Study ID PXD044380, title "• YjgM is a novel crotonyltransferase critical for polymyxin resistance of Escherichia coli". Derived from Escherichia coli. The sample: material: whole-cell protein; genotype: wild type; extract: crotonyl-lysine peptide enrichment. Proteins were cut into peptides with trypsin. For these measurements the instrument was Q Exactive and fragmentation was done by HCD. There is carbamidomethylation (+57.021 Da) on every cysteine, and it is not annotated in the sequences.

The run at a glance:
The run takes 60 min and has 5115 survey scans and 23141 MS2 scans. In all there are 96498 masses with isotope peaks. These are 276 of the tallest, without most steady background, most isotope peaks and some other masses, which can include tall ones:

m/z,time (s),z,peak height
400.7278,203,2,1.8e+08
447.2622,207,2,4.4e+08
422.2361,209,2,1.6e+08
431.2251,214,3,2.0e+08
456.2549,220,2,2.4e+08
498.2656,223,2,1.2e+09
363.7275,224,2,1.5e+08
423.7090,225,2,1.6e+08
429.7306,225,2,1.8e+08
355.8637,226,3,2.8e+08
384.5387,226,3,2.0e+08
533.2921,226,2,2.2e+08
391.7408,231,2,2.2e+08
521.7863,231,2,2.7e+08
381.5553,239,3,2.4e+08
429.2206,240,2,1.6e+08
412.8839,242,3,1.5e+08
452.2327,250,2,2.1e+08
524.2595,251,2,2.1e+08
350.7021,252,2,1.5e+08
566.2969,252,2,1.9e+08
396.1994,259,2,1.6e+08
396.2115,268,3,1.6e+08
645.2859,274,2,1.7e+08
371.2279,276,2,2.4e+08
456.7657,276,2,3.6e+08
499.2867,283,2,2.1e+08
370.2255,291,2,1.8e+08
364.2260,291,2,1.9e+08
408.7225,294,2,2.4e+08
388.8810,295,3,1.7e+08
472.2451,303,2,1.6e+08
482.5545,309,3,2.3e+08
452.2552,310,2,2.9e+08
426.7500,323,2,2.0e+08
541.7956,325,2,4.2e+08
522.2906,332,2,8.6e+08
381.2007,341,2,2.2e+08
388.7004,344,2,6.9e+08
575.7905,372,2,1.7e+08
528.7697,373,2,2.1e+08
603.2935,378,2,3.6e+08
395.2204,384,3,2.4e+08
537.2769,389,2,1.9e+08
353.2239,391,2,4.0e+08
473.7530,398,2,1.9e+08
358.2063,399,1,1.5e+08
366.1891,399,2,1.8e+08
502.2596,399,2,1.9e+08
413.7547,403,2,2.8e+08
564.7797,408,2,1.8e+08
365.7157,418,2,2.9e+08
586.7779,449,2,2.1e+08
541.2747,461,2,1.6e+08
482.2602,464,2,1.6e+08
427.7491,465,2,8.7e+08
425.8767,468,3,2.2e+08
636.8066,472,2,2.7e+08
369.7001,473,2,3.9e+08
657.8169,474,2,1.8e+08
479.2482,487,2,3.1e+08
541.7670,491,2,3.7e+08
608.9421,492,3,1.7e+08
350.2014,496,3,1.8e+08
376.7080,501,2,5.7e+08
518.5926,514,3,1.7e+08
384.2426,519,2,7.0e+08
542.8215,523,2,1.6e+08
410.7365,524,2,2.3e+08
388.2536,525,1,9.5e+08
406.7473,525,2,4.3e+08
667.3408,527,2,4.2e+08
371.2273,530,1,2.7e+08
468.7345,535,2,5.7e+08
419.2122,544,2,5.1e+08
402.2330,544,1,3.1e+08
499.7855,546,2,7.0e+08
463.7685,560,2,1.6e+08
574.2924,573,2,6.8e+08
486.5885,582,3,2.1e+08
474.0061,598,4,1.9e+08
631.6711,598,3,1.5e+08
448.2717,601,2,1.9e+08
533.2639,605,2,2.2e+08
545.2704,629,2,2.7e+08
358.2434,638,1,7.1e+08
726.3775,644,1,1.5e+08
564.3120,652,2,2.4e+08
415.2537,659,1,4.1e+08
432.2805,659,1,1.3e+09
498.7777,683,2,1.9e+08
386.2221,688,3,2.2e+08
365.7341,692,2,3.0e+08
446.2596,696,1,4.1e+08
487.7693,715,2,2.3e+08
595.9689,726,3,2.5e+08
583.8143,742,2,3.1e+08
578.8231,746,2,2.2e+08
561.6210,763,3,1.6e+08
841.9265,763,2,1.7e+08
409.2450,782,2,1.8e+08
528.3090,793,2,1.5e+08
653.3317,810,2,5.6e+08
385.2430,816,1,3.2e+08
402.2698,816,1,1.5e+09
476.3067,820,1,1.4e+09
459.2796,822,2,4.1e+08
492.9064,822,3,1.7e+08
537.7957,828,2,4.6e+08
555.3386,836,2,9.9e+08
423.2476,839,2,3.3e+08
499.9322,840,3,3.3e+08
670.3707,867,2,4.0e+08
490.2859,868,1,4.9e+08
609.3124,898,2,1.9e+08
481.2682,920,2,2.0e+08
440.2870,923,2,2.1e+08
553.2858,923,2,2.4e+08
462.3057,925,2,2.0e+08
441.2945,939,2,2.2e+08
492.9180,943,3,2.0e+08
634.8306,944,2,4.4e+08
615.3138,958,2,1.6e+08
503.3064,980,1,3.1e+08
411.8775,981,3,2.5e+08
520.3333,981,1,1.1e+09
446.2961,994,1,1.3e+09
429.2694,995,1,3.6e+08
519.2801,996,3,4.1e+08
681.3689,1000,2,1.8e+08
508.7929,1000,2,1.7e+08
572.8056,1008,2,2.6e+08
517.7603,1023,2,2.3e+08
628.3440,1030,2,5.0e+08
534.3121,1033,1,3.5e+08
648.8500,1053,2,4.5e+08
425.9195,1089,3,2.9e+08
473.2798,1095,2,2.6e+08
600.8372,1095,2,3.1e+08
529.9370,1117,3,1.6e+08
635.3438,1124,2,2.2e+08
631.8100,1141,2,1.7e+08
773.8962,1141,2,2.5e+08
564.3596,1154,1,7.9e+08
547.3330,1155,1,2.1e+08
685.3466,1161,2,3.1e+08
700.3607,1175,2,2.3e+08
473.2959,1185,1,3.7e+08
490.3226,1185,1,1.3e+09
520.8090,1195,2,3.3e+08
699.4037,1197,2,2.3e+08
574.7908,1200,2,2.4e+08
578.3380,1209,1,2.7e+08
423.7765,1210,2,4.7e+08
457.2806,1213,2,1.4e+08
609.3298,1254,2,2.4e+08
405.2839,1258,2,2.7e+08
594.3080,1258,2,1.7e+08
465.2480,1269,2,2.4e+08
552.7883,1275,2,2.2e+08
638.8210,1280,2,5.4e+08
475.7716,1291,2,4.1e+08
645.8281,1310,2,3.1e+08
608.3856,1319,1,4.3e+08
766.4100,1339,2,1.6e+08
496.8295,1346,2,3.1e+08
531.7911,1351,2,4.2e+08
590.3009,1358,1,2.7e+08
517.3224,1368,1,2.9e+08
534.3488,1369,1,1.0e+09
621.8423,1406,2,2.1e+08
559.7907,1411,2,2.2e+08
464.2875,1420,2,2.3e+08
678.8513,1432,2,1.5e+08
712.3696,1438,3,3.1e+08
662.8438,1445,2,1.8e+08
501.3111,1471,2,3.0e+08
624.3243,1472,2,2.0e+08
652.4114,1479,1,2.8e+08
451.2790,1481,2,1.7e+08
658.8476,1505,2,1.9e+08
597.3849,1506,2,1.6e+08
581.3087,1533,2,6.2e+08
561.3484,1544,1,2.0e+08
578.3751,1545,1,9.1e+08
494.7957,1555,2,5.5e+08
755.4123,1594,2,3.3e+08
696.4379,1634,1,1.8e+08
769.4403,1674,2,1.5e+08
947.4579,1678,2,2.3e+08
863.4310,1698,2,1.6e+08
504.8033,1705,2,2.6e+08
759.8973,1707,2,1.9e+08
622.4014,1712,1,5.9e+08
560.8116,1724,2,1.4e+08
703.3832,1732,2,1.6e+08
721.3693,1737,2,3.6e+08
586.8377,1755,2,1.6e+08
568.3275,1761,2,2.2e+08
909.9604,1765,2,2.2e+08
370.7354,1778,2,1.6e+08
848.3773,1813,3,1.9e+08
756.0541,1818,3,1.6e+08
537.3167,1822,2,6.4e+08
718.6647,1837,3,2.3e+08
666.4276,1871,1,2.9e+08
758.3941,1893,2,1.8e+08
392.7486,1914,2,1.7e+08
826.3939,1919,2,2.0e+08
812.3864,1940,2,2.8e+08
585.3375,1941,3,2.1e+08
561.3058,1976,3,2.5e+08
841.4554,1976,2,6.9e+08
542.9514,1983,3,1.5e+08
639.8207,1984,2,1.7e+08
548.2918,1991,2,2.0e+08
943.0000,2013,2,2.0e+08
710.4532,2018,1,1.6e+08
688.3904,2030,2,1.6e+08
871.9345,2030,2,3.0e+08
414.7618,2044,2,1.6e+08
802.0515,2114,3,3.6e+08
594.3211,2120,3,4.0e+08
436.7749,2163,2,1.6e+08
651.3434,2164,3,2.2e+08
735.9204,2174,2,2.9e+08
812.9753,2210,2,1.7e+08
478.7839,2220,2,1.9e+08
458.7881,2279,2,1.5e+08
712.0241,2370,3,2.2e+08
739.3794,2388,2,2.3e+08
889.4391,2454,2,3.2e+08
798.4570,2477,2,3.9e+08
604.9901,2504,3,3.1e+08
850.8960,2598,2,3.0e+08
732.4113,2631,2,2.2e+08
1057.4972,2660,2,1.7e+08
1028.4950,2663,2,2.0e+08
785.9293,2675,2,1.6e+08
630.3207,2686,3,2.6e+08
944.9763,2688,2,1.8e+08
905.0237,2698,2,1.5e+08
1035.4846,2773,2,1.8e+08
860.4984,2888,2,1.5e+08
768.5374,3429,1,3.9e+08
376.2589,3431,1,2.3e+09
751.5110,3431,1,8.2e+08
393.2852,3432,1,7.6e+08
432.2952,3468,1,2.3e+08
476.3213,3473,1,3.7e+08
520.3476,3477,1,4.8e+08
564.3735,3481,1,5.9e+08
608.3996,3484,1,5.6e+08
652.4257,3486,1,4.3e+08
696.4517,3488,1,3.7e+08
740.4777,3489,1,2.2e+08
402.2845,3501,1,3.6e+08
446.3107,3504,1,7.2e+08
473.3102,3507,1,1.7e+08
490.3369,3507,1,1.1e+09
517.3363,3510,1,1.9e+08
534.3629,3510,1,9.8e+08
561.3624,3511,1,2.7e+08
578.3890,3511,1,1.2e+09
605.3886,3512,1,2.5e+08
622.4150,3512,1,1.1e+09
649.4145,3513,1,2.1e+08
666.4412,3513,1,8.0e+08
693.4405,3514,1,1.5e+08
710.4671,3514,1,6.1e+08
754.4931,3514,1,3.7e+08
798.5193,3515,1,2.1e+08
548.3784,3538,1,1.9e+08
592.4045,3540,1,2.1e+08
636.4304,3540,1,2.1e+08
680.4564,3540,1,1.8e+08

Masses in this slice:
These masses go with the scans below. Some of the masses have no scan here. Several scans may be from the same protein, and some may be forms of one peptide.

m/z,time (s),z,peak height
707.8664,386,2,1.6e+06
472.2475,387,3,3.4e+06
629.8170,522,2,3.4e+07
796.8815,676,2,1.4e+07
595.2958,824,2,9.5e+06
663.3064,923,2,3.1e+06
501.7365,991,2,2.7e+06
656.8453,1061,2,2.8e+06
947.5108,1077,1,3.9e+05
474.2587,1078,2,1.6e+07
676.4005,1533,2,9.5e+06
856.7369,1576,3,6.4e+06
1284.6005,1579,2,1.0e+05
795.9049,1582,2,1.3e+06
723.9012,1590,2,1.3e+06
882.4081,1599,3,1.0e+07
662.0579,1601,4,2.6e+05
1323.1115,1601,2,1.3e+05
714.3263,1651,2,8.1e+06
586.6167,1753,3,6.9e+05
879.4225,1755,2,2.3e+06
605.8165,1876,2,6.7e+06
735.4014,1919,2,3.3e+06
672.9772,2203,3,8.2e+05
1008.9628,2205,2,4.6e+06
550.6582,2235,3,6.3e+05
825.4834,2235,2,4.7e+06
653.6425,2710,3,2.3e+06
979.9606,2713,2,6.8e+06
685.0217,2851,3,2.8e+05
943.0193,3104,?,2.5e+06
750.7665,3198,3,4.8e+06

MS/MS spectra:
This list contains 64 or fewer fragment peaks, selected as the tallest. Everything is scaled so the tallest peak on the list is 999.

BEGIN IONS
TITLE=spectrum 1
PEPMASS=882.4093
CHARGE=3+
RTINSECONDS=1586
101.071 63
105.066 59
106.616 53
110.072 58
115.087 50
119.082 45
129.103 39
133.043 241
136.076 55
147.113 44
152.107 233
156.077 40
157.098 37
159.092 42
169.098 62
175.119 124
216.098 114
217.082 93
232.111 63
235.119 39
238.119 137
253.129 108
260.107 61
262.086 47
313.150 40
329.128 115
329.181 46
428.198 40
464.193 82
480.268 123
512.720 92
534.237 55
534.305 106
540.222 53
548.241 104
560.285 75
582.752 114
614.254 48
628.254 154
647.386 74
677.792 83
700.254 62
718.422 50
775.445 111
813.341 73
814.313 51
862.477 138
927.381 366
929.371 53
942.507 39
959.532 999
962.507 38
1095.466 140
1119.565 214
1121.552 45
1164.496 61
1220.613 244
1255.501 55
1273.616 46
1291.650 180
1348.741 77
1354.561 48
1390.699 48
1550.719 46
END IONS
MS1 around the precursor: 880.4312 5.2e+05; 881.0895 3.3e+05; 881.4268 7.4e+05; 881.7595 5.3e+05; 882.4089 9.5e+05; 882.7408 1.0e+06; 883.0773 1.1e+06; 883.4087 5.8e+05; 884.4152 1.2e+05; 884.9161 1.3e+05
Sequence: LCEHCLNPACVATCPSGAIYK[Crotonyl]R
Match confidence: 0.99
Annotated peaks:
110.07	Imm-H
133.04	Imm-C(cam)
136.08	Imm-Y
169.10	int PA
175.12	y1
216.10	int SGA
232.11	int CV-CO
260.11	int CV
262.09	int TC
313.15	int PSGA
329.13	int PAC
329.18	int SGAI
428.20	int PACV
464.19	b7^2
480.27	y8^2
512.72	b8^2
534.31	y3
540.22	b4
548.24	b9^2
560.29	y9^2
628.25	b10^2
647.39	y4
677.79	b11^2
700.25	b5
718.42	y5
775.45	y6
813.34	b6
862.48	y7
927.38	b7
942.51	y8-NH3
959.53	y8
1095.47	b9
1119.57	y9
1220.61	y10
1255.50	b10
1273.62	y11-H2O
1291.65	y11
1354.56	b11
1390.70	y12

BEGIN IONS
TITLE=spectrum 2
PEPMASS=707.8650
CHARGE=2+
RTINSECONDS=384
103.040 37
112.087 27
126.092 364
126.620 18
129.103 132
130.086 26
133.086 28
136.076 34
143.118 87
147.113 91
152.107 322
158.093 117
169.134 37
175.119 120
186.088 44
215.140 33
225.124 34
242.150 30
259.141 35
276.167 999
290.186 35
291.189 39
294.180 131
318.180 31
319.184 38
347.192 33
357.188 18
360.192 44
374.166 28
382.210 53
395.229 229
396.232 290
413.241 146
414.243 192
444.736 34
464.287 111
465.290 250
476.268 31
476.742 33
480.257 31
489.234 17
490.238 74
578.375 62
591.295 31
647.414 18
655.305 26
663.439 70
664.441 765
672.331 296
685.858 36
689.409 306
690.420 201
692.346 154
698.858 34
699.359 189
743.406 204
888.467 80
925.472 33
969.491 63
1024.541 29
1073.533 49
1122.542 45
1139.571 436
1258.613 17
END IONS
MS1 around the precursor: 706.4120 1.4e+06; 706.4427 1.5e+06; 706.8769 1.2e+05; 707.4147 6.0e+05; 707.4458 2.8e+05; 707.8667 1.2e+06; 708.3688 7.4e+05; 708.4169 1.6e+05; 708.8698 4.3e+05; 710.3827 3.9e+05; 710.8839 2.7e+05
Sequence: RAETVDGK[Crotonyl]VDTR
Match confidence: 0.99
Annotated peaks:
112.09	Imm-R-NH3
158.09	y1-NH3
175.12	y1
259.14	y2-NH3
276.17	y2
357.19	b3
374.17	y3-NH3
655.31	b6-NH3
672.33	b6
698.86	precursor-H2O^2
699.36	precursor-NH3^2
743.41	y6
925.47	b8
1024.54	b9
1122.54	b10-NH3
1139.57	b10
1258.61	y11

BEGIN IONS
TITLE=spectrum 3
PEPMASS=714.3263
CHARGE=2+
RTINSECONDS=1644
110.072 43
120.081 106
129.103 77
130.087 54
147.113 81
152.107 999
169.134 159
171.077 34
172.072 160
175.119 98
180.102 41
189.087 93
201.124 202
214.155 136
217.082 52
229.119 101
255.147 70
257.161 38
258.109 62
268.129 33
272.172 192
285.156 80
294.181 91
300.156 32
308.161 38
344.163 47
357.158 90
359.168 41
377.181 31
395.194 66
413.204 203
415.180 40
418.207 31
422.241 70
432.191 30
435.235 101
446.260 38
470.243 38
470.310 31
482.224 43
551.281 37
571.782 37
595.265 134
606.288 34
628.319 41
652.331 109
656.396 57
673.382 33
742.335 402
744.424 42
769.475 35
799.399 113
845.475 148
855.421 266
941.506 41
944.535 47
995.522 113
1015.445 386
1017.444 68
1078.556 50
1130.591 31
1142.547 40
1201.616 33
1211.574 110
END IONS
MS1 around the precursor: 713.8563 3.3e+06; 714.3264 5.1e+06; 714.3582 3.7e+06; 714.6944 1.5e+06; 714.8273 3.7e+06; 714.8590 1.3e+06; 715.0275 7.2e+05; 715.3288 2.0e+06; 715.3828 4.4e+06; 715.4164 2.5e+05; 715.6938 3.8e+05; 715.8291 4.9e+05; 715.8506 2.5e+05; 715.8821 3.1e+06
Sequence: SEK[Crotonyl]CIFCYPR
Match confidence: 0.99
Annotated peaks:
120.08	Imm-F
175.12	y1
189.09	a2
217.08	b2
255.15	y2-NH3
272.17	y2
395.19	b3-H2O
413.20	b3
418.21	y3-NH3
435.24	y3
470.24	int K[Crotonyl]CI
595.27	y4
606.29	y8^2
742.34	y5
855.42	y6
1015.45	y7
1211.57	y8

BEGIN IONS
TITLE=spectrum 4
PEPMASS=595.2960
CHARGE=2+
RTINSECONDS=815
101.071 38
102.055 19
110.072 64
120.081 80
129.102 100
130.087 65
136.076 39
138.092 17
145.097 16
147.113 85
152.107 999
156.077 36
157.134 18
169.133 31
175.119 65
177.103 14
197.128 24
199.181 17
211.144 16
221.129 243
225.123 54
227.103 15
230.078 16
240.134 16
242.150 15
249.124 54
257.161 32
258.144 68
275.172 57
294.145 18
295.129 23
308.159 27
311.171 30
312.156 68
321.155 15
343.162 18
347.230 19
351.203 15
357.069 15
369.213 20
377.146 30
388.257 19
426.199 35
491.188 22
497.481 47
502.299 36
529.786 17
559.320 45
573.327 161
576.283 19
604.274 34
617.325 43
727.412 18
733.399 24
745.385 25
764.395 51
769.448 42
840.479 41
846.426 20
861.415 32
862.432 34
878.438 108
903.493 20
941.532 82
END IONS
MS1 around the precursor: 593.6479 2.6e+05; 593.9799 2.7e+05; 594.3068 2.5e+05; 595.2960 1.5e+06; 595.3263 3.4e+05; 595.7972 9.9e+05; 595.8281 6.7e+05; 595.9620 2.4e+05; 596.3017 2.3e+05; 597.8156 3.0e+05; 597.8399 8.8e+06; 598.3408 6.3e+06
Sequence: DK[Crotonyl]NFDNIQK
Match confidence: 0.99
Annotated peaks:
101.07	Imm-Q
120.08	Imm-F
129.10	y1-H2O
130.09	y1-NH3
147.11	y1
257.16	y2-H2O
258.14	y2-NH3
275.17	y2
294.15	b2-H2O
295.13	b2-NH3
312.16	b2
343.16	int DNI
377.15	int NFD
388.26	y3
426.20	b3
491.19	int NFDN
502.30	y4
617.33	y5
764.40	y6
861.42	y7-NH3
878.44	y7

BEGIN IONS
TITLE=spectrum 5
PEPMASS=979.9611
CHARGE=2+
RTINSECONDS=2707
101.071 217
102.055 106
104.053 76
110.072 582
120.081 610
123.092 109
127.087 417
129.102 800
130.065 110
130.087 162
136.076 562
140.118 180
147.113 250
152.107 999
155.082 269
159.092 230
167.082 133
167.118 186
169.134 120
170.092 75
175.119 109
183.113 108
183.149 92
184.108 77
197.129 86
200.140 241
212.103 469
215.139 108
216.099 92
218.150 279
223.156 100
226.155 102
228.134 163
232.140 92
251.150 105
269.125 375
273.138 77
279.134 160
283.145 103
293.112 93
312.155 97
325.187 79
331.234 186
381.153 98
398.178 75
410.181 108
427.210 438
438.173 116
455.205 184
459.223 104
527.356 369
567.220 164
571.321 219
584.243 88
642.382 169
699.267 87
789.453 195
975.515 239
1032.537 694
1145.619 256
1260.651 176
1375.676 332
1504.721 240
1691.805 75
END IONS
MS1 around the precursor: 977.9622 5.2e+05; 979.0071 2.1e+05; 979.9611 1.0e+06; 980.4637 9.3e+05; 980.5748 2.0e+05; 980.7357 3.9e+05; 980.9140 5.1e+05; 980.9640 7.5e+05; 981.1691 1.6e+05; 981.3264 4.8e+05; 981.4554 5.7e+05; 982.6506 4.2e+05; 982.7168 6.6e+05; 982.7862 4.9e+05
Sequence: GPNWEDDLGGEFDK[Crotonyl]LAK
Match confidence: 0.99
Annotated peaks:
102.06	Imm-E
120.08	Imm-F
127.09	a2
129.10	y1-H2O
130.09	y1-NH3
147.11	y1
155.08	b2
159.09	Imm-W
184.11	int PN-CO
200.14	y2-H2O
212.10	int PN
218.15	y2
228.13	int LGG
269.13	b3
312.16	int DK[Crotonyl]
331.23	y3
427.21	a4
438.17	b4-NH3
455.21	b4
459.22	int FDK[Crotonyl]
527.36	y4
567.22	b5-NH3
584.24	b5
642.38	y5
699.27	b6
789.45	y6
975.52	y8
1032.54	y9
1145.62	y10
1260.65	y11
1375.68	y12
1504.72	y13

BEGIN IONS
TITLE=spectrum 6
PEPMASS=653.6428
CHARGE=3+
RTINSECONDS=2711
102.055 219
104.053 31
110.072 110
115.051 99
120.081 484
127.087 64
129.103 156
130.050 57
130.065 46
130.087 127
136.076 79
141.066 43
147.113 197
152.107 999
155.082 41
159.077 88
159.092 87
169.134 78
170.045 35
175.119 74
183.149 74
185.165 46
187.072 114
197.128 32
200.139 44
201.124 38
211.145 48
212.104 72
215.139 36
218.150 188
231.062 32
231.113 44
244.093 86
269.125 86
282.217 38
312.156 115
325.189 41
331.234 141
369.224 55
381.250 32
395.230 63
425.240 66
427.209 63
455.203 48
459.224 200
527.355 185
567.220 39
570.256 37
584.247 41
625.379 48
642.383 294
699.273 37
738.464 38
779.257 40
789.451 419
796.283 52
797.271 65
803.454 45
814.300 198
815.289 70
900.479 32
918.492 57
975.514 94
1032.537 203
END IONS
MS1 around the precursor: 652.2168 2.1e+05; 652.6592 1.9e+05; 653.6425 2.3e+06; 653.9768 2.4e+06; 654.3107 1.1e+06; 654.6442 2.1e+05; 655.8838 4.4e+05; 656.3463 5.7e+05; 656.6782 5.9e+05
Same neutral mass as scan 5, in a different charge state and at about the same time. The peaks in common include scan 5's y1, y2, y3, y4, y5, y6, y8 and y9.
Sequence: GPNWEDDLGGEFDK[Crotonyl]LAK
Match confidence: 0.99
Annotated peaks:
102.06	Imm-E
115.05	int GG
120.08	Imm-F
127.09	a2
129.10	y1-H2O
130.09	y1-NH3
147.11	y1
155.08	b2
159.08	int GE-CO
159.09	Imm-W
187.07	int GE
200.14	y2-H2O
201.12	y2-NH3
212.10	int PN
218.15	y2
231.06	int DD
244.09	int GGE
269.13	b3
312.16	int DK[Crotonyl]
331.23	y3
381.25	int K[Crotonyl]LA
395.23	y6^2
425.24	int DK[Crotonyl]L
427.21	a4
455.20	b4
459.22	int FDK[Crotonyl]
527.36	y4
567.22	b5-NH3
584.25	b5
642.38	y5
699.27	b6
789.45	y6
796.28	b7-H2O
797.27	b7-NH3
814.30	b7
900.48	y7-H2O
918.49	y7
975.51	y8
1032.54	y9

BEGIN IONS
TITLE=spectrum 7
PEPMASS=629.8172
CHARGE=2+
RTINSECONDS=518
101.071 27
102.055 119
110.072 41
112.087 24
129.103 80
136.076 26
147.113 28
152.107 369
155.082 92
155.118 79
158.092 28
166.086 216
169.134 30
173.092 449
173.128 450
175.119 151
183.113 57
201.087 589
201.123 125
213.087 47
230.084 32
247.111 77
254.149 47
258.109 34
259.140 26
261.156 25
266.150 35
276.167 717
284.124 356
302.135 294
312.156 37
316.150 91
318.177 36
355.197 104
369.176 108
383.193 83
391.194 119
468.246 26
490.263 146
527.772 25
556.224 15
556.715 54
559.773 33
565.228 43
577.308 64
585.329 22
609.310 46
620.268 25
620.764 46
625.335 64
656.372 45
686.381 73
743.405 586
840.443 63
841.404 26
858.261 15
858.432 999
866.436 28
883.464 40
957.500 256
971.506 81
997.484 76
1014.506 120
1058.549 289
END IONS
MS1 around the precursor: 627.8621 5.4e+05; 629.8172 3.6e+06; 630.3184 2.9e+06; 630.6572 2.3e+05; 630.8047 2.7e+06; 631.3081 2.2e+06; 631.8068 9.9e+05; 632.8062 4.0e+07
Relative to scan 2, this peptide measures about 156.10 Da lighter. The peaks in common include scan 2's y1, y2 and y6. Shifted by that mass: scan 2's b3 to 201.09 (b2 here).
Sequence: AETVDGK[Crotonyl]VDTR
Match confidence: 0.99
Annotated peaks:
102.06	Imm-E
112.09	Imm-R-NH3
158.09	y1-NH3
173.09	a2
173.13	int TV-CO
175.12	y1
183.11	int TV-H2O
201.09	b2
201.12	int TV
254.15	int GK[Crotonyl]
259.14	y2-NH3
276.17	y2
284.12	b3-H2O
302.14	b3
316.15	int TVD
369.18	int DGK[Crotonyl]
383.19	b4-H2O
391.19	y3
468.25	int VDGK[Crotonyl]
490.26	y4
686.38	y5
743.41	y6
841.40	y7-NH3
858.43	y7
957.50	y8
1058.55	y9

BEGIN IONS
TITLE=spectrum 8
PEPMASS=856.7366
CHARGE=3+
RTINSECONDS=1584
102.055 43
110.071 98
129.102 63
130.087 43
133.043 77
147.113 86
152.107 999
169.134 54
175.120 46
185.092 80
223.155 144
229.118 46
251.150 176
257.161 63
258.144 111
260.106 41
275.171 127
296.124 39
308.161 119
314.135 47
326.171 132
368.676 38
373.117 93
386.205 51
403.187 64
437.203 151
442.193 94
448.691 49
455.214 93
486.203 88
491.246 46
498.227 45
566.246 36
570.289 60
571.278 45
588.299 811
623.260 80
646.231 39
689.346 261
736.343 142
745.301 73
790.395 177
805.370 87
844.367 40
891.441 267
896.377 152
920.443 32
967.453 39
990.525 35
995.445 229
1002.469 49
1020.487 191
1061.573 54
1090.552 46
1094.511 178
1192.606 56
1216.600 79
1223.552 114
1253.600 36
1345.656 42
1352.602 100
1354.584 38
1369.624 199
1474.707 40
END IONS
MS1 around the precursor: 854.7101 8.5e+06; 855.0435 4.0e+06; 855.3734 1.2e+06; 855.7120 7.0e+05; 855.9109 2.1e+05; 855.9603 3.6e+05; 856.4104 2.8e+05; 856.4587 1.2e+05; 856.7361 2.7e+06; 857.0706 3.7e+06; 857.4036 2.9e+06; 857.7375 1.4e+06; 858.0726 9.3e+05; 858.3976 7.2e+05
Sequence: HLPCDICVVEEK[Crotonyl]ETTTPSEQK
Match confidence: 0.99
Annotated peaks:
102.06	Imm-E
110.07	Imm-H
129.10	y1-H2O
130.09	y1-NH3
133.04	Imm-C(cam)
147.11	y1
185.09	int PS
223.16	a2
229.12	int DI
251.15	b2
257.16	y2-H2O
258.14	y2-NH3
260.11	int CV
275.17	y2
296.12	int PSE-H2O
308.16	int EK[Crotonyl]-H2O
314.14	int PSE
326.17	int EK[Crotonyl]
368.68	b6^2
373.12	int PCD
386.21	y3-H2O
437.20	int EEK[Crotonyl]-H2O
442.19	int PSEQ
448.69	b7^2
455.21	int EEK[Crotonyl]
486.20	int LPCD
491.25	y4
498.23	b8^2
570.29	y5-H2O
571.28	y5-NH3
588.30	y5
623.26	b5
646.23	int PCDIC
689.35	y6
736.34	b6
745.30	int PCDICV
790.40	y7
891.44	y8
896.38	b7
967.45	a8
995.45	b8
1002.47	y9-H2O
1020.49	y9
1094.51	b9
1216.60	y10
1223.55	b10
1345.66	y11
1352.60	b11

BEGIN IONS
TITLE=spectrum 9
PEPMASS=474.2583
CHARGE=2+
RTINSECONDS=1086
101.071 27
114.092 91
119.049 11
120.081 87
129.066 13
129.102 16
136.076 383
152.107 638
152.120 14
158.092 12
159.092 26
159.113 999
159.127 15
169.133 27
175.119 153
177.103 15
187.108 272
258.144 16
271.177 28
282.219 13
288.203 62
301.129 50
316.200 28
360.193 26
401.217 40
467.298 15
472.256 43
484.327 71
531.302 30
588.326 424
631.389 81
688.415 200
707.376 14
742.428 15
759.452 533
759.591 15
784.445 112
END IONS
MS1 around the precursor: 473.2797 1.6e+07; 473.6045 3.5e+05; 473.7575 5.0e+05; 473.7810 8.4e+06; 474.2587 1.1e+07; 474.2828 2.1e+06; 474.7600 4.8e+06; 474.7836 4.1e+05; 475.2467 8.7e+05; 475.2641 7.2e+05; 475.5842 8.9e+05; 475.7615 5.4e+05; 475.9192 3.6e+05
Sequence: YK[Crotonyl]GGWIR
Match confidence: 0.99
Annotated peaks:
136.08	Imm-Y
158.09	y1-NH3
159.09	Imm-W
175.12	y1
271.18	y2-NH3
288.20	y2
301.13	int GGW
360.19	b2
531.30	y4
588.33	y5
784.45	y6

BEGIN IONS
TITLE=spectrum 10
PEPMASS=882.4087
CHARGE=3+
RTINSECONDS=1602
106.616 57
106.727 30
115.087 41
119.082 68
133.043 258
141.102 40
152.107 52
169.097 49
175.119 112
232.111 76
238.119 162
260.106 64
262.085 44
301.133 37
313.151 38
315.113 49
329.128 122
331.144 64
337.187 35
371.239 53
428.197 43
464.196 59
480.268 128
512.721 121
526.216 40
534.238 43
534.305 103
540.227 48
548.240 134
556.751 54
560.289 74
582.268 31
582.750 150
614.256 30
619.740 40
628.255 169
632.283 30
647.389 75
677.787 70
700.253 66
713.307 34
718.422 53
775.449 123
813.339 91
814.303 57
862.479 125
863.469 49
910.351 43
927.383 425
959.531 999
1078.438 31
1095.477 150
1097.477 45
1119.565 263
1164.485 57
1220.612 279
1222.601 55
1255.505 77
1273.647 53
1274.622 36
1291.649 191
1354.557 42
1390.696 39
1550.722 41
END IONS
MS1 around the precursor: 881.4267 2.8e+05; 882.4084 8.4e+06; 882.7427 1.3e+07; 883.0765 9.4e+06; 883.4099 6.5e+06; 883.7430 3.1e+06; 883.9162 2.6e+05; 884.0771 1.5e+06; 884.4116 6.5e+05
The same precursor as scan 1 and at about the same time. Shared peaks include that scan's y6, y7, y8, y8^2, y9, y9^2, y10 and y11.
Sequence: LCEHCLNPACVATCPSGAIYK[Crotonyl]R
Match confidence: 0.99
Annotated peaks:
133.04	Imm-C(cam)
141.10	int PA-CO
169.10	int PA
175.12	y1
232.11	int CV-CO
260.11	int CV
262.09	int TC
313.15	int PSGA
329.13	int PAC
331.14	int ACV
371.24	y2
428.20	int PACV
464.20	b7^2
480.27	y8^2
512.72	b8^2
534.31	y3
540.23	b4
548.24	b9^2
560.29	y9^2
619.74	b10-NH3^2
628.26	b10^2
647.39	y4
677.79	b11^2
700.25	b5
713.31	b12^2
718.42	y5
775.45	y6
813.34	b6
862.48	y7
910.35	b7-NH3
927.38	b7
959.53	y8
1078.44	b9-NH3
1095.48	b9
1119.57	y9
1220.61	y10
1255.51	b10
1273.65	y11-H2O
1274.62	y11-NH3
1291.65	y11
1354.56	b11

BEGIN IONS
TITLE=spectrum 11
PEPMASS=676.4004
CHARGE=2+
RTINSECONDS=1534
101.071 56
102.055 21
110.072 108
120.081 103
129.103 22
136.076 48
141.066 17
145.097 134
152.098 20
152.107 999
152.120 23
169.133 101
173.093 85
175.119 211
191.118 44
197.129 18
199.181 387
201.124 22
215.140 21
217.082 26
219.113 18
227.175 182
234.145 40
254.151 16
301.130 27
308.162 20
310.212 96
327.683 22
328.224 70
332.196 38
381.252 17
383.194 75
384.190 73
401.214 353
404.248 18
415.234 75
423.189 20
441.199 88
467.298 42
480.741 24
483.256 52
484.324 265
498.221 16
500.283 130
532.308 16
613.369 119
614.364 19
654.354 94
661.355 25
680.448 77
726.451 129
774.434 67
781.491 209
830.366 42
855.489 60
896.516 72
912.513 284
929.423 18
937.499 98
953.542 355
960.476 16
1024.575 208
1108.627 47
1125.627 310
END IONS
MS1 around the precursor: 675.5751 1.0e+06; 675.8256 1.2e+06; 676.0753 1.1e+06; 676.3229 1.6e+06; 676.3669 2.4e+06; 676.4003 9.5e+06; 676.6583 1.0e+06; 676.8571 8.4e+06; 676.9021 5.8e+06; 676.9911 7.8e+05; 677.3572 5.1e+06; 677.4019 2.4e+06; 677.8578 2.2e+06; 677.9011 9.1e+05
Sequence: LLTAGDTK[Crotonyl]PVLR
Match confidence: 0.90
Annotated peaks:
175.12	y1
199.18	a2
227.18	b2
310.21	b3-H2O
328.22	b3
381.25	b4-H2O
467.30	y4-NH3
484.32	y4
654.35	b7-H2O
680.45	y5
781.49	y6
896.52	y7
953.54	y8
1024.58	y9
1125.63	y10

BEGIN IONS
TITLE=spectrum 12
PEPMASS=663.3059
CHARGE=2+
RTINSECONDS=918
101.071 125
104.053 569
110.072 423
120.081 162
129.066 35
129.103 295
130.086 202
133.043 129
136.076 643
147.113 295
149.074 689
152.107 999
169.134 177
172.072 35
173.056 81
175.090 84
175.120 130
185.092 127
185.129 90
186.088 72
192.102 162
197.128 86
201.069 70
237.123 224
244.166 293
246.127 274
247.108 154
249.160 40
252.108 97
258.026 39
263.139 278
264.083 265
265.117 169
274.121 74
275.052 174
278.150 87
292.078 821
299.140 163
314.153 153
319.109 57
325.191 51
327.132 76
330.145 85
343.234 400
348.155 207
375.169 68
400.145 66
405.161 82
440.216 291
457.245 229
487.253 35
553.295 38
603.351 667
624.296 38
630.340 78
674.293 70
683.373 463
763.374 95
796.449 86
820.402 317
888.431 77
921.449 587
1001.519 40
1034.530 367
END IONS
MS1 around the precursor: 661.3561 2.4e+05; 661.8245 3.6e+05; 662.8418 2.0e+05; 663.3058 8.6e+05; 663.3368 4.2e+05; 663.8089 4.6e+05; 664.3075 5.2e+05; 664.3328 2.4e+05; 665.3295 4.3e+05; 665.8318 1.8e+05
Sequence: MCITGCPYK[Crotonyl]K
Match confidence: 0.99
Annotated peaks:
104.05	Imm-M
129.10	y1-H2O
130.09	y1-NH3
133.04	Imm-C(cam)
136.08	Imm-Y
147.11	y1
264.08	a2
292.08	b2
319.11	int TGC
343.23	y2
375.17	int CIT
405.16	b3
457.25	int PYK[Crotonyl]
603.35	y4
763.37	y5
820.40	y6
921.45	y7
1034.53	y8

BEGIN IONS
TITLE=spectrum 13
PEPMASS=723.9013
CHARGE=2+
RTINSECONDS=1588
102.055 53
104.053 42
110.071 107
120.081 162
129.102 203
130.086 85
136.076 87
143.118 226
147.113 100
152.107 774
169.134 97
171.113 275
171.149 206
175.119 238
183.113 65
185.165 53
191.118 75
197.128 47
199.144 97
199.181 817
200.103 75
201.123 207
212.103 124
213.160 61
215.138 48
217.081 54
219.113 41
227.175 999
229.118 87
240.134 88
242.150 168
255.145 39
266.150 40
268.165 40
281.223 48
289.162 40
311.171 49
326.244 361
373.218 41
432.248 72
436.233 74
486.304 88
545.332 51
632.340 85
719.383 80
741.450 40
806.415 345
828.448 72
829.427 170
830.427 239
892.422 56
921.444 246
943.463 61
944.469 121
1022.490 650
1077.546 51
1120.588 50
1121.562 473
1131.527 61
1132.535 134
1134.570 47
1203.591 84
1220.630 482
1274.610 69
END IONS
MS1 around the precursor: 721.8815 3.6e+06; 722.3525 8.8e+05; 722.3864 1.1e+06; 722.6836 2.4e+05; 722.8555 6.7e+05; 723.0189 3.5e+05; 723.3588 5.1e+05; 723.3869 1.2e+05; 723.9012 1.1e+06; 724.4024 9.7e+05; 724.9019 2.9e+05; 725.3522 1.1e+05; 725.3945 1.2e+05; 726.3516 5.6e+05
Sequence: IIVVTDSSK[Crotonyl]FNR
Match confidence: 0.99
Annotated peaks:
120.08	Imm-F
171.15	int VV-CO
175.12	y1
183.11	int VT-H2O
185.17	int IV-CO
199.14	int VV
199.18	a2
201.12	int VT
213.16	int IV
217.08	int TD
227.18	b2
289.16	y2
326.24	b3
436.23	y3
719.38	y5
806.42	y6
921.44	y7
1022.49	y8
1121.56	y9
1203.59	y10-NH3
1220.63	y10

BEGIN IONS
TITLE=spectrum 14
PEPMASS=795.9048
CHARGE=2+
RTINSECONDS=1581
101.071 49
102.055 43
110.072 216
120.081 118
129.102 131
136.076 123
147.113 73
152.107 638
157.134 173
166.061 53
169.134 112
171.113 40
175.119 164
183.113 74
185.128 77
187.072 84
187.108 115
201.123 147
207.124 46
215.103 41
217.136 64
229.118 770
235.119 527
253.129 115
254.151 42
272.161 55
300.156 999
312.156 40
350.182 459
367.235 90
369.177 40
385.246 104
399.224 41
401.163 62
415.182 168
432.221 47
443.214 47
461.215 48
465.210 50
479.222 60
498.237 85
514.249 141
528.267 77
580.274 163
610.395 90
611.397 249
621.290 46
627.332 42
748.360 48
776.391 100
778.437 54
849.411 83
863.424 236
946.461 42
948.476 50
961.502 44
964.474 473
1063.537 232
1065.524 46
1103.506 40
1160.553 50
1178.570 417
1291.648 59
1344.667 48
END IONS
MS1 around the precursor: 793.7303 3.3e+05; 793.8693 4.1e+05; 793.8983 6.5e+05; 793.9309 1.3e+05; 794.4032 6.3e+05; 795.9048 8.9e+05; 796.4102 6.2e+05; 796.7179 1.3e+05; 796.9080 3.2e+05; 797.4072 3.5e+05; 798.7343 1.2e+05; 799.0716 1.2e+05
Sequence: IDAIDVTSK[Crotonyl]TEPHP
Match confidence: 0.99
Annotated peaks:
102.06	Imm-E
110.07	Imm-H
157.13	int AI-CO
185.13	int AI
187.07	int DA
187.11	int DV-CO
201.12	a2
215.10	int DV
229.12	b2
235.12	y2-H2O
253.13	y2
272.16	a3
300.16	b3
350.18	y3
399.22	int AIDV
415.18	int DAID
432.22	y7^2
461.22	y4-H2O
465.21	int TEPH
479.22	y4
514.25	int SK[Crotonyl]TE
528.27	b5
580.27	y5
627.33	b6
776.39	y6
863.42	y7
946.46	y8-H2O
964.47	y8
1063.54	y9
1160.55	y10-H2O
1178.57	y10
1291.65	y11
1344.67	y12-H2O

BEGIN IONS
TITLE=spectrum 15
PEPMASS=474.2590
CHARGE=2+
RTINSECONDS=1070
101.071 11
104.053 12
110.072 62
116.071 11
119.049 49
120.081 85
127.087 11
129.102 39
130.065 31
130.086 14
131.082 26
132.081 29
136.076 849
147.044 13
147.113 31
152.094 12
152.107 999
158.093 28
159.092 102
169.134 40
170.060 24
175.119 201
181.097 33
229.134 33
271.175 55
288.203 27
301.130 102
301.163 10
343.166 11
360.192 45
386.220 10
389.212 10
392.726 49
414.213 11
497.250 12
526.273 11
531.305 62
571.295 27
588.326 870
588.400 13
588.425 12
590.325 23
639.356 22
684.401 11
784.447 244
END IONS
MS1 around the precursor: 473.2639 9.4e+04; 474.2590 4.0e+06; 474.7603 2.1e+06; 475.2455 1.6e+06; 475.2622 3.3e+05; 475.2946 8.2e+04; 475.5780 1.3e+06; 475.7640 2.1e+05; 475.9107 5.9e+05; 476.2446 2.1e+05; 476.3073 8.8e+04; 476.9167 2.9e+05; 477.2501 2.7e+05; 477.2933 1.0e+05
Same precursor as scan 9 and at about the same time. Shared peaks include scan 9's b2, y1, y2, y4, y5 and y6.
Sequence: YK[Crotonyl]GGWIR
Match confidence: 0.99
Annotated peaks:
136.08	Imm-Y
158.09	y1-NH3
159.09	Imm-W
175.12	y1
271.18	y2-NH3
288.20	y2
301.13	int GGW
343.17	b2-NH3
360.19	b2
392.73	y6^2
414.21	int GGWI
497.25	int K[Crotonyl]GGW
531.31	y4
571.30	y5-NH3
588.33	y5
784.45	y6

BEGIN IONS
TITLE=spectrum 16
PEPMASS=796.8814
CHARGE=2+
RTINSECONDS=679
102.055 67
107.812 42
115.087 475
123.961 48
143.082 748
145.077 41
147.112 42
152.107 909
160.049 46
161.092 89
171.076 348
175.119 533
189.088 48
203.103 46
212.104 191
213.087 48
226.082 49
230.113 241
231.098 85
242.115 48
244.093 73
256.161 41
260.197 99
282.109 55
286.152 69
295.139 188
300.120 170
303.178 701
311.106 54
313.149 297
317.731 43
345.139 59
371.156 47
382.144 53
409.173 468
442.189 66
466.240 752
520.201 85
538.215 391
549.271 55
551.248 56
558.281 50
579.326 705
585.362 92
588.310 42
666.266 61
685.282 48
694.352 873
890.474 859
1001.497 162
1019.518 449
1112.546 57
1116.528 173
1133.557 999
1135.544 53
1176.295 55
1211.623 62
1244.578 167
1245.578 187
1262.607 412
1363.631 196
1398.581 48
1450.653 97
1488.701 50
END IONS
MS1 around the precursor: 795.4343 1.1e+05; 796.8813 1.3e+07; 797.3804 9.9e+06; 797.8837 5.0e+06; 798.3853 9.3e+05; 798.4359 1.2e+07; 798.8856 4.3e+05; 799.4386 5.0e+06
Sequence: AASTENEK[Crotonyl]DLYQR
Match confidence: 0.99
Annotated peaks:
102.06	Imm-E
115.09	a2
143.08	b2
161.09	int ST-CO
171.08	int ST-H2O
175.12	y1
189.09	int ST
203.10	int TE-CO
212.10	b3-H2O
213.09	int TE-H2O
226.08	int EN-H2O
230.11	b3
231.10	int TE
244.09	int EN
286.15	y2-NH3
303.18	y2
313.15	b4-H2O
345.14	int TEN
442.19	b5-H2O
466.24	y3
558.28	y8-H2O^2
579.33	y4
685.28	b7-H2O
694.35	y5
890.47	y6
1001.50	y7-H2O
1019.52	y7
1116.53	y8-NH3
1133.56	y8
1244.58	y9-H2O
1245.58	y9-NH3
1262.61	y9

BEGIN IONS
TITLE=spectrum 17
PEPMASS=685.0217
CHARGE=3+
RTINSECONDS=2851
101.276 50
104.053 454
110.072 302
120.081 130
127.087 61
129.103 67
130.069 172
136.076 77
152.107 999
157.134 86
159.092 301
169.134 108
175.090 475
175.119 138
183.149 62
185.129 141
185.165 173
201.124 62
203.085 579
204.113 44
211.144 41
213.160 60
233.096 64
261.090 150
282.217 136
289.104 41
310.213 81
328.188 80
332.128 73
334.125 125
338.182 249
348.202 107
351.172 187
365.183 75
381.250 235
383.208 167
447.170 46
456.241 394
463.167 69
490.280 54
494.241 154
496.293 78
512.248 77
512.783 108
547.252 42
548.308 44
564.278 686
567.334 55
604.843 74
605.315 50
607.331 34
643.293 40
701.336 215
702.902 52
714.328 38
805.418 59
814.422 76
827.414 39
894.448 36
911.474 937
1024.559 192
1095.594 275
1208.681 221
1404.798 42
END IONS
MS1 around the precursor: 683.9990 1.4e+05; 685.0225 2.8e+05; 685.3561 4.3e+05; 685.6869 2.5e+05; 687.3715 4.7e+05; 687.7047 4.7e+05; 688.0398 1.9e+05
Sequence: MAMEWK[Crotonyl]LALPLHPEYR
Match confidence: 0.99
Annotated peaks:
104.05	Imm-M
110.07	Imm-H
136.08	Imm-Y
157.13	int LA-CO
159.09	Imm-W
175.09	a2
175.12	y1
183.15	int LP-CO
185.13	int LA
203.09	b2
211.14	int LP
233.10	int ME-CO
261.09	int ME
282.22	int K[Crotonyl]L-CO
310.21	int K[Crotonyl]L
332.13	int AME
334.13	b3
338.18	y2
348.20	int PLH
351.17	y5^2
381.25	int K[Crotonyl]LA
383.21	int WK[Crotonyl]
447.17	int MEW
456.24	y7^2
463.17	b4
494.24	int EWK[Crotonyl]-H2O
496.29	int WK[Crotonyl]L
512.25	int EWK[Crotonyl]
512.78	y8^2
547.25	y4-NH3
564.28	y4
604.84	y10^2
643.29	int MEWK[Crotonyl]
701.34	y5
702.90	y11^2
814.42	y6
894.45	y7-NH3
911.47	y7
1024.56	y8
1095.59	y9
1208.68	y10
1404.80	y11

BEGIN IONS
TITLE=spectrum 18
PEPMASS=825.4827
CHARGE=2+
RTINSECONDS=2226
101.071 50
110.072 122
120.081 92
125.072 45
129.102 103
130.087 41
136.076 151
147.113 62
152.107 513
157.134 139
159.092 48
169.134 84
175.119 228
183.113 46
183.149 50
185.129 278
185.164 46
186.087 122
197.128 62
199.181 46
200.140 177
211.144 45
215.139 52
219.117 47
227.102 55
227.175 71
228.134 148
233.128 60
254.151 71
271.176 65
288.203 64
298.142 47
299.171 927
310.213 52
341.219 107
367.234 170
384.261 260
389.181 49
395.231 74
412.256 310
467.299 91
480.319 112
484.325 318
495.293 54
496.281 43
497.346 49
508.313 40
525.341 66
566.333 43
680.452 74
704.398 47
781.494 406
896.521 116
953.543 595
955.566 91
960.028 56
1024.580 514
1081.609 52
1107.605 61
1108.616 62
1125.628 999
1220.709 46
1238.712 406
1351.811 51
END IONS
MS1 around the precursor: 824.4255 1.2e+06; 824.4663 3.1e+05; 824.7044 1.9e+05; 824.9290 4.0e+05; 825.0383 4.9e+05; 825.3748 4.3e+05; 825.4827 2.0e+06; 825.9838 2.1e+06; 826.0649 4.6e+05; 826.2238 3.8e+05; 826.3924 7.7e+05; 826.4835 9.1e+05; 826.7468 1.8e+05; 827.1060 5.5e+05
Against scan 11, the neutral mass is about 298.16 Da heavier. Recurring here: scan 11's y1, y4, y5, y6, y7, y8, y9 and y10. Shifted by that mass: scan 11's b2 to 525.34 (b5 here).
Sequence: LANLLTAGDTK[Crotonyl]PVLR
Match confidence: 0.90
Annotated peaks:
157.13	a2
169.13	int PV-CO
175.12	y1
185.13	b2
186.09	int AN
197.13	int PV
199.18	int LL-CO
200.14	int NL-CO
215.14	int LT
227.18	int LL
228.13	int NL
271.18	a3
288.20	y2
299.17	b3
310.21	int PVL
341.22	int NLL
384.26	a4
395.23	b4-NH3
412.26	b4
467.30	y4-NH3
484.33	y4
497.35	a5
508.31	b5-NH3
525.34	b5
680.45	y5
781.49	y6
896.52	y7
953.54	y8
1024.58	y9
1125.63	y10
1220.71	y11-H2O
1238.71	y11

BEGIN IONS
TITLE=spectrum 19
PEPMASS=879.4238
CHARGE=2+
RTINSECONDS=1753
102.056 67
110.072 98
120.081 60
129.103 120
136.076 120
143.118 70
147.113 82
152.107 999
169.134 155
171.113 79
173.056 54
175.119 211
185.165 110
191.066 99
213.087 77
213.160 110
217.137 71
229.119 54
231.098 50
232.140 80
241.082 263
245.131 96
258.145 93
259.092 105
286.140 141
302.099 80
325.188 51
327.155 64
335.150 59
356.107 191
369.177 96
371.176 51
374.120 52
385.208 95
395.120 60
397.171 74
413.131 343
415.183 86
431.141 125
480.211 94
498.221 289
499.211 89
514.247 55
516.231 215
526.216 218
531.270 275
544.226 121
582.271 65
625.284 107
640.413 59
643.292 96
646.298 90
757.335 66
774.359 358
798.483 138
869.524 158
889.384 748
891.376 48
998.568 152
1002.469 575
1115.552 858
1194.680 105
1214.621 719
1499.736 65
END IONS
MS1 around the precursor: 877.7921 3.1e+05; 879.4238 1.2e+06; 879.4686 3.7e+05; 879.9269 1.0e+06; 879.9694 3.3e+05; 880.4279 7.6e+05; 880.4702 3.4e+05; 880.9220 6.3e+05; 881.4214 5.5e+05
Sequence: EEDGIVLIDQDK[Crotonyl]CR
Match confidence: 0.99
Annotated peaks:
102.06	a1
143.12	int GI-CO
171.11	int GI
173.06	int DG
175.12	y1
185.17	int IV-CO
213.16	int IV
229.12	int ID
231.10	a2
241.08	b2-H2O
259.09	b2
286.14	int DGI
302.10	int EDG
335.15	y2
356.11	b3-H2O
374.12	b3
385.21	int DGIV
413.13	b4-H2O
415.18	int EDGI
431.14	b4
514.25	y3-NH3
516.23	a5
526.22	b5-H2O
531.27	y3
544.23	b5
625.28	b6-H2O
643.29	b6
646.30	y4
757.34	y5-NH3
774.36	y5
889.38	y6
1002.47	y7
1115.55	y8
1214.62	y9

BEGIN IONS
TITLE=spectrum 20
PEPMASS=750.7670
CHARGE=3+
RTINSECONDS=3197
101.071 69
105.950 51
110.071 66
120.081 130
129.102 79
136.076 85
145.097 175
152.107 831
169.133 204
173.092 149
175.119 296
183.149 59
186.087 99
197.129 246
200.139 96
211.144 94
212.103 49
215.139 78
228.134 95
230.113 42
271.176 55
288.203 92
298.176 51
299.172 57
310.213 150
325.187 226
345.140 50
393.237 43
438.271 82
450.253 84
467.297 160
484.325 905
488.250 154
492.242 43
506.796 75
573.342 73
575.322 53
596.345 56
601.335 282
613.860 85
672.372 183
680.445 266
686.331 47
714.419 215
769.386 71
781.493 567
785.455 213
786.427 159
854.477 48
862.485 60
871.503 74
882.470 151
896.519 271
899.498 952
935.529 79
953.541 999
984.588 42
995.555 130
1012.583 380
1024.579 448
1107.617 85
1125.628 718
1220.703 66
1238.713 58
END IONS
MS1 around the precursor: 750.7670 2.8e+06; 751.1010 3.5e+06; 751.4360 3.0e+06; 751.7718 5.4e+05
Compared with scan 18, this peptide measures about 600.33 Da heavier. The peaks in common include that scan's y4, y5, y6, y7, y8, y9, y10 and y11. Moved by the same mass: scan 18's b2 to 785.46 (b7 here), b3 to 899.50 (b8 here), b4 to 1012.58 (b9 here).
Sequence: IPVQYLANLLTAGDTK[Crotonyl]PVLR
Match confidence: 0.99
Annotated peaks:
101.07	Imm-Q
136.08	Imm-Y
145.10	int TA-CO
169.13	int PV-CO
173.09	int TA
175.12	y1
183.15	a2
186.09	int AN
197.13	int PV
200.14	int VQ-CO
211.14	b2
212.10	int TAG-H2O
215.14	int LT
228.13	int VQ
230.11	int TAG
271.18	y2-NH3
288.20	y2
298.18	int TK[Crotonyl]
299.17	int LAN
310.21	b3
325.19	int PVQ
345.14	int TAGD
438.27	b4
467.30	y4-NH3
484.33	y4
488.25	int PVQY
573.34	a5
601.34	b5
672.37	int PVQYLA
680.45	y5
714.42	b6
781.49	y6
785.46	b7
871.50	a8
882.47	b8-NH3
896.52	y7
899.50	b8
935.53	y8-H2O
953.54	y8
984.59	a9
995.56	b9-NH3
1012.58	b9
1024.58	y9
1107.62	y10-H2O
1125.63	y10
1220.70	y11-H2O
1238.71	y11

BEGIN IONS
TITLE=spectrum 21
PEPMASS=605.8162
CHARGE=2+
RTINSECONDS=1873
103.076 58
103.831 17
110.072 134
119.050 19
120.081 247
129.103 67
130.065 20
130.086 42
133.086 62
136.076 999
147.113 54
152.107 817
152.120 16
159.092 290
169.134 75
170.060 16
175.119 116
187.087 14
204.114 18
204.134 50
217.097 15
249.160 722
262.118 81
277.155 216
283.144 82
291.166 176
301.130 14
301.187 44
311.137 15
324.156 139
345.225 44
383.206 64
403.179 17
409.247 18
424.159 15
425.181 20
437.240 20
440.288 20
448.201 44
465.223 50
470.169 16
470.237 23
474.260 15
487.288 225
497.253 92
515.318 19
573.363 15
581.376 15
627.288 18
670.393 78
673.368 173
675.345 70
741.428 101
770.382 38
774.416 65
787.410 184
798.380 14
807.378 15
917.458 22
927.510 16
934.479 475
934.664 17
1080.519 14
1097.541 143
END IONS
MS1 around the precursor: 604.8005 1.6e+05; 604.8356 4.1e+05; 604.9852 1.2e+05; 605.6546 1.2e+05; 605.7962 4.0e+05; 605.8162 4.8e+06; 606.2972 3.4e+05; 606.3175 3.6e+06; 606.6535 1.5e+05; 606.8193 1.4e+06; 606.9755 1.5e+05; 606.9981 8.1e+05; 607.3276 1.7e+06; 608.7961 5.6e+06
Sequence: IYFNWK[Crotonyl]SGK
Match confidence: 0.99
Annotated peaks:
120.08	Imm-F
129.10	y1-H2O
130.09	y1-NH3
136.08	Imm-Y
147.11	y1
159.09	Imm-W
204.13	y2
249.16	a2
262.12	int FN
277.16	b2
283.14	int YF-CO
291.17	y3
301.13	int NW
311.14	int YF
383.21	int WK[Crotonyl]
425.18	int YFN
448.20	int FNW
470.24	int WK[Crotonyl]S
487.29	y4
497.25	int NWK[Crotonyl]
673.37	y5
770.38	y6-NH3
787.41	y6
917.46	y7-NH3
934.48	y7
1080.52	y8-NH3
1097.54	y8

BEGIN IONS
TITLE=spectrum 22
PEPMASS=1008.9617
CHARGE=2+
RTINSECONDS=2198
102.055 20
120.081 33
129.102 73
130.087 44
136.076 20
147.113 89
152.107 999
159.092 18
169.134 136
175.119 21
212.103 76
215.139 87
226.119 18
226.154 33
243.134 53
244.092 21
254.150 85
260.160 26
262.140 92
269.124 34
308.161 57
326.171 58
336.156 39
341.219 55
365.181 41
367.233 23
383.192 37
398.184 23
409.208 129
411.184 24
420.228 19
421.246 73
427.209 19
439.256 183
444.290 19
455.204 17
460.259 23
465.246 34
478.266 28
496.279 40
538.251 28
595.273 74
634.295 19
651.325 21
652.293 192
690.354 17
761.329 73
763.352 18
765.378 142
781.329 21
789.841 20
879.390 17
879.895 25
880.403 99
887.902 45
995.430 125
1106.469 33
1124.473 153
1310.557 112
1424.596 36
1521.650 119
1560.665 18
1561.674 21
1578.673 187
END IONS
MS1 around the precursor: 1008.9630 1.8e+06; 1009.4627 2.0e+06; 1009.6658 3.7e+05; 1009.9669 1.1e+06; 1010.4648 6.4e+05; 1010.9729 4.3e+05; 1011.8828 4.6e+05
Sequence: IEK[Crotonyl]GPNWEDDLGGEFDK
Match confidence: 0.99
Annotated peaks:
102.06	Imm-E
120.08	Imm-F
129.10	y1-H2O
130.09	y1-NH3
147.11	y1
159.09	Imm-W
212.10	int PN
215.14	a2
226.15	int K[Crotonyl]G-CO
243.13	b2
244.09	int GGE
254.15	int K[Crotonyl]G
262.14	y2
269.12	int GPN
308.16	int EK[Crotonyl]-H2O
326.17	int EK[Crotonyl]
365.18	int EK[Crotonyl]G-H2O
383.19	int EK[Crotonyl]G
398.18	int PNW
409.21	y3
421.25	b3-H2O
439.26	b3
455.20	int GPNW
465.25	int K[Crotonyl]GPN
478.27	b4-H2O
496.28	b4
538.25	y4
595.27	y5
652.29	y6
761.33	y13^2
765.38	y7
781.33	y14-NH3^2
789.84	y14^2
879.39	y15-NH3^2
879.90	y15-NH3^2 iso1
880.40	y8
887.90	y15^2
995.43	y9
1106.47	y10-H2O
1124.47	y10
1310.56	y11
1424.60	y12
1521.65	y13
1560.67	y14-H2O
1561.67	y14-H2O iso1
1578.67	y14

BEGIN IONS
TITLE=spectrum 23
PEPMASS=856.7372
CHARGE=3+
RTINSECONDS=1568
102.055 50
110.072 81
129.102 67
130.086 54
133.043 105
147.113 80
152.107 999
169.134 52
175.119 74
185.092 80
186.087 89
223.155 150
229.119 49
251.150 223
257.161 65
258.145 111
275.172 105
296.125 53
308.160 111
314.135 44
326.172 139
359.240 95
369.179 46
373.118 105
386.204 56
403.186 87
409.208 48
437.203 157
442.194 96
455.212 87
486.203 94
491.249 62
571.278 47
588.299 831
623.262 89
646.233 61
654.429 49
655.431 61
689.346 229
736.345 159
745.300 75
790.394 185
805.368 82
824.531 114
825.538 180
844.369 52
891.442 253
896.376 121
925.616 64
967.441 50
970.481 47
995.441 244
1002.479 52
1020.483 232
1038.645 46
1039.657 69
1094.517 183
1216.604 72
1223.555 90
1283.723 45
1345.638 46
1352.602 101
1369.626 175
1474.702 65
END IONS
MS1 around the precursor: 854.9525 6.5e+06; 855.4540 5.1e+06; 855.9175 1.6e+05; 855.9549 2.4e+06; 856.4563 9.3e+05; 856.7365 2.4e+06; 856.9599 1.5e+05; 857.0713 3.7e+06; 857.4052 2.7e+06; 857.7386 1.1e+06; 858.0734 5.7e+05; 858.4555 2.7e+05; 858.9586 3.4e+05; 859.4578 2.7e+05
The same precursor as scan 8 and at about the same time. Recurring here: that scan's y4, y5, y6, y7, y8, y9, y10 and y11.
Sequence: HLPCDICVVEEK[Crotonyl]ETTTPSEQK
Match confidence: 0.99
Annotated peaks:
102.06	Imm-E
110.07	Imm-H
129.10	y1-H2O
130.09	y1-NH3
133.04	Imm-C(cam)
147.11	y1
185.09	int PS
223.16	a2
229.12	int DI
251.15	b2
257.16	y2-H2O
258.15	y2-NH3
275.17	y2
296.13	int PSE-H2O
308.16	int EK[Crotonyl]-H2O
314.14	int PSE
326.17	int EK[Crotonyl]
373.12	int PCD
386.20	y3-H2O
437.20	int EEK[Crotonyl]-H2O
442.19	int PSEQ
455.21	int EEK[Crotonyl]
486.20	int LPCD
491.25	y4
571.28	y5-NH3
588.30	y5
623.26	b5
646.23	int PCDIC
689.35	y6
736.35	b6
745.30	int PCDICV
790.39	y7
891.44	y8
896.38	b7
995.44	b8
1002.48	y9-H2O
1020.48	y9
1094.52	b9
1216.60	y10
1223.56	b10
1345.64	y11
1352.60	b11
1474.70	y12

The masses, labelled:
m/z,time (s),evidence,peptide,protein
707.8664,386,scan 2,RAETVDGK[Crotonyl]VDTR,narH
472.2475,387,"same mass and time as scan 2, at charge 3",RAETVDGK[Crotonyl]VDTR,narH
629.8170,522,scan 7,AETVDGK[Crotonyl]VDTR,narH
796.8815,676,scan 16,AASTENEK[Crotonyl]DLYQR,narH
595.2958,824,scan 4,DK[Crotonyl]NFDNIQK,narH
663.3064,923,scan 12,MCITGCPYK[Crotonyl]K,narH
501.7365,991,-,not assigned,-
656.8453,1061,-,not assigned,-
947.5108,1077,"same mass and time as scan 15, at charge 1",YK[Crotonyl]GGWIR,narH
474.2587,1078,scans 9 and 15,YK[Crotonyl]GGWIR,narH
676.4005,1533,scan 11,LLTAGDTK[Crotonyl]PVLR,narH
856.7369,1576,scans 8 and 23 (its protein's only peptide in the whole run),HLPCDICVVEEK[Crotonyl]ETTTPSEQK,glpF (rests on one peptide)
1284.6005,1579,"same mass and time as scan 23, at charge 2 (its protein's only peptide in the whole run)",HLPCDICVVEEK[Crotonyl]ETTTPSEQK,glpF (rests on one peptide)
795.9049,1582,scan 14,IDAIDVTSK[Crotonyl]TEPHP,narH
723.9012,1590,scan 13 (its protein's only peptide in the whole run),IIVVTDSSK[Crotonyl]FNR,agaR (rests on one peptide)
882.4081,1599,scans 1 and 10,LCEHCLNPACVATCPSGAIYK[Crotonyl]R,narH
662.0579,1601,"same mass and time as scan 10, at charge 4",LCEHCLNPACVATCPSGAIYK[Crotonyl]R,narH
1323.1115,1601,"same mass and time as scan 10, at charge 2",LCEHCLNPACVATCPSGAIYK[Crotonyl]R,narH
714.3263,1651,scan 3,SEK[Crotonyl]CIFCYPR,narH (or a close relative)
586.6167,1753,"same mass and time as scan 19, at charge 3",EEDGIVLIDQDK[Crotonyl]CR,narH (or a close relative)
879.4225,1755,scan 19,EEDGIVLIDQDK[Crotonyl]CR,narH (or a close relative)
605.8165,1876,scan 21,IYFNWK[Crotonyl]SGK,narH (or a close relative)
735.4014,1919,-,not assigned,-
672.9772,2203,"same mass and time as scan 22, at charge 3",IEK[Crotonyl]GPNWEDDLGGEFDK,narH
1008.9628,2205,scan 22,IEK[Crotonyl]GPNWEDDLGGEFDK,narH
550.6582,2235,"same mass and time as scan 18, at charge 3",LANLLTAGDTK[Crotonyl]PVLR,narH
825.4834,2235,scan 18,LANLLTAGDTK[Crotonyl]PVLR,narH
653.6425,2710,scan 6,GPNWEDDLGGEFDK[Crotonyl]LAK,narH
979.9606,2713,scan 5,GPNWEDDLGGEFDK[Crotonyl]LAK,narH
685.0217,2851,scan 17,MAMEWK[Crotonyl]LALPLHPEYR,narH
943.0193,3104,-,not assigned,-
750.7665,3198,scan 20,IPVQYLANLLTAGDTK[Crotonyl]PVLR,narH

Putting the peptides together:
- Scans 1, 2, 3, 4, 5, 6, 7, 9, 10, 11, 12, 14, 15, 16, 17, 18, 19, 20, 21 and 22: 17 peptides of Respiratory nitrate reductase 1 beta chain (narH, P11349). These scans cover residues 62-68, 138-166, 183-218, 222-250, 283-295, 333-348, 385-404, 417-428 and 499-512 of its 512 residues. 3 of the peptides could also come from a close relative.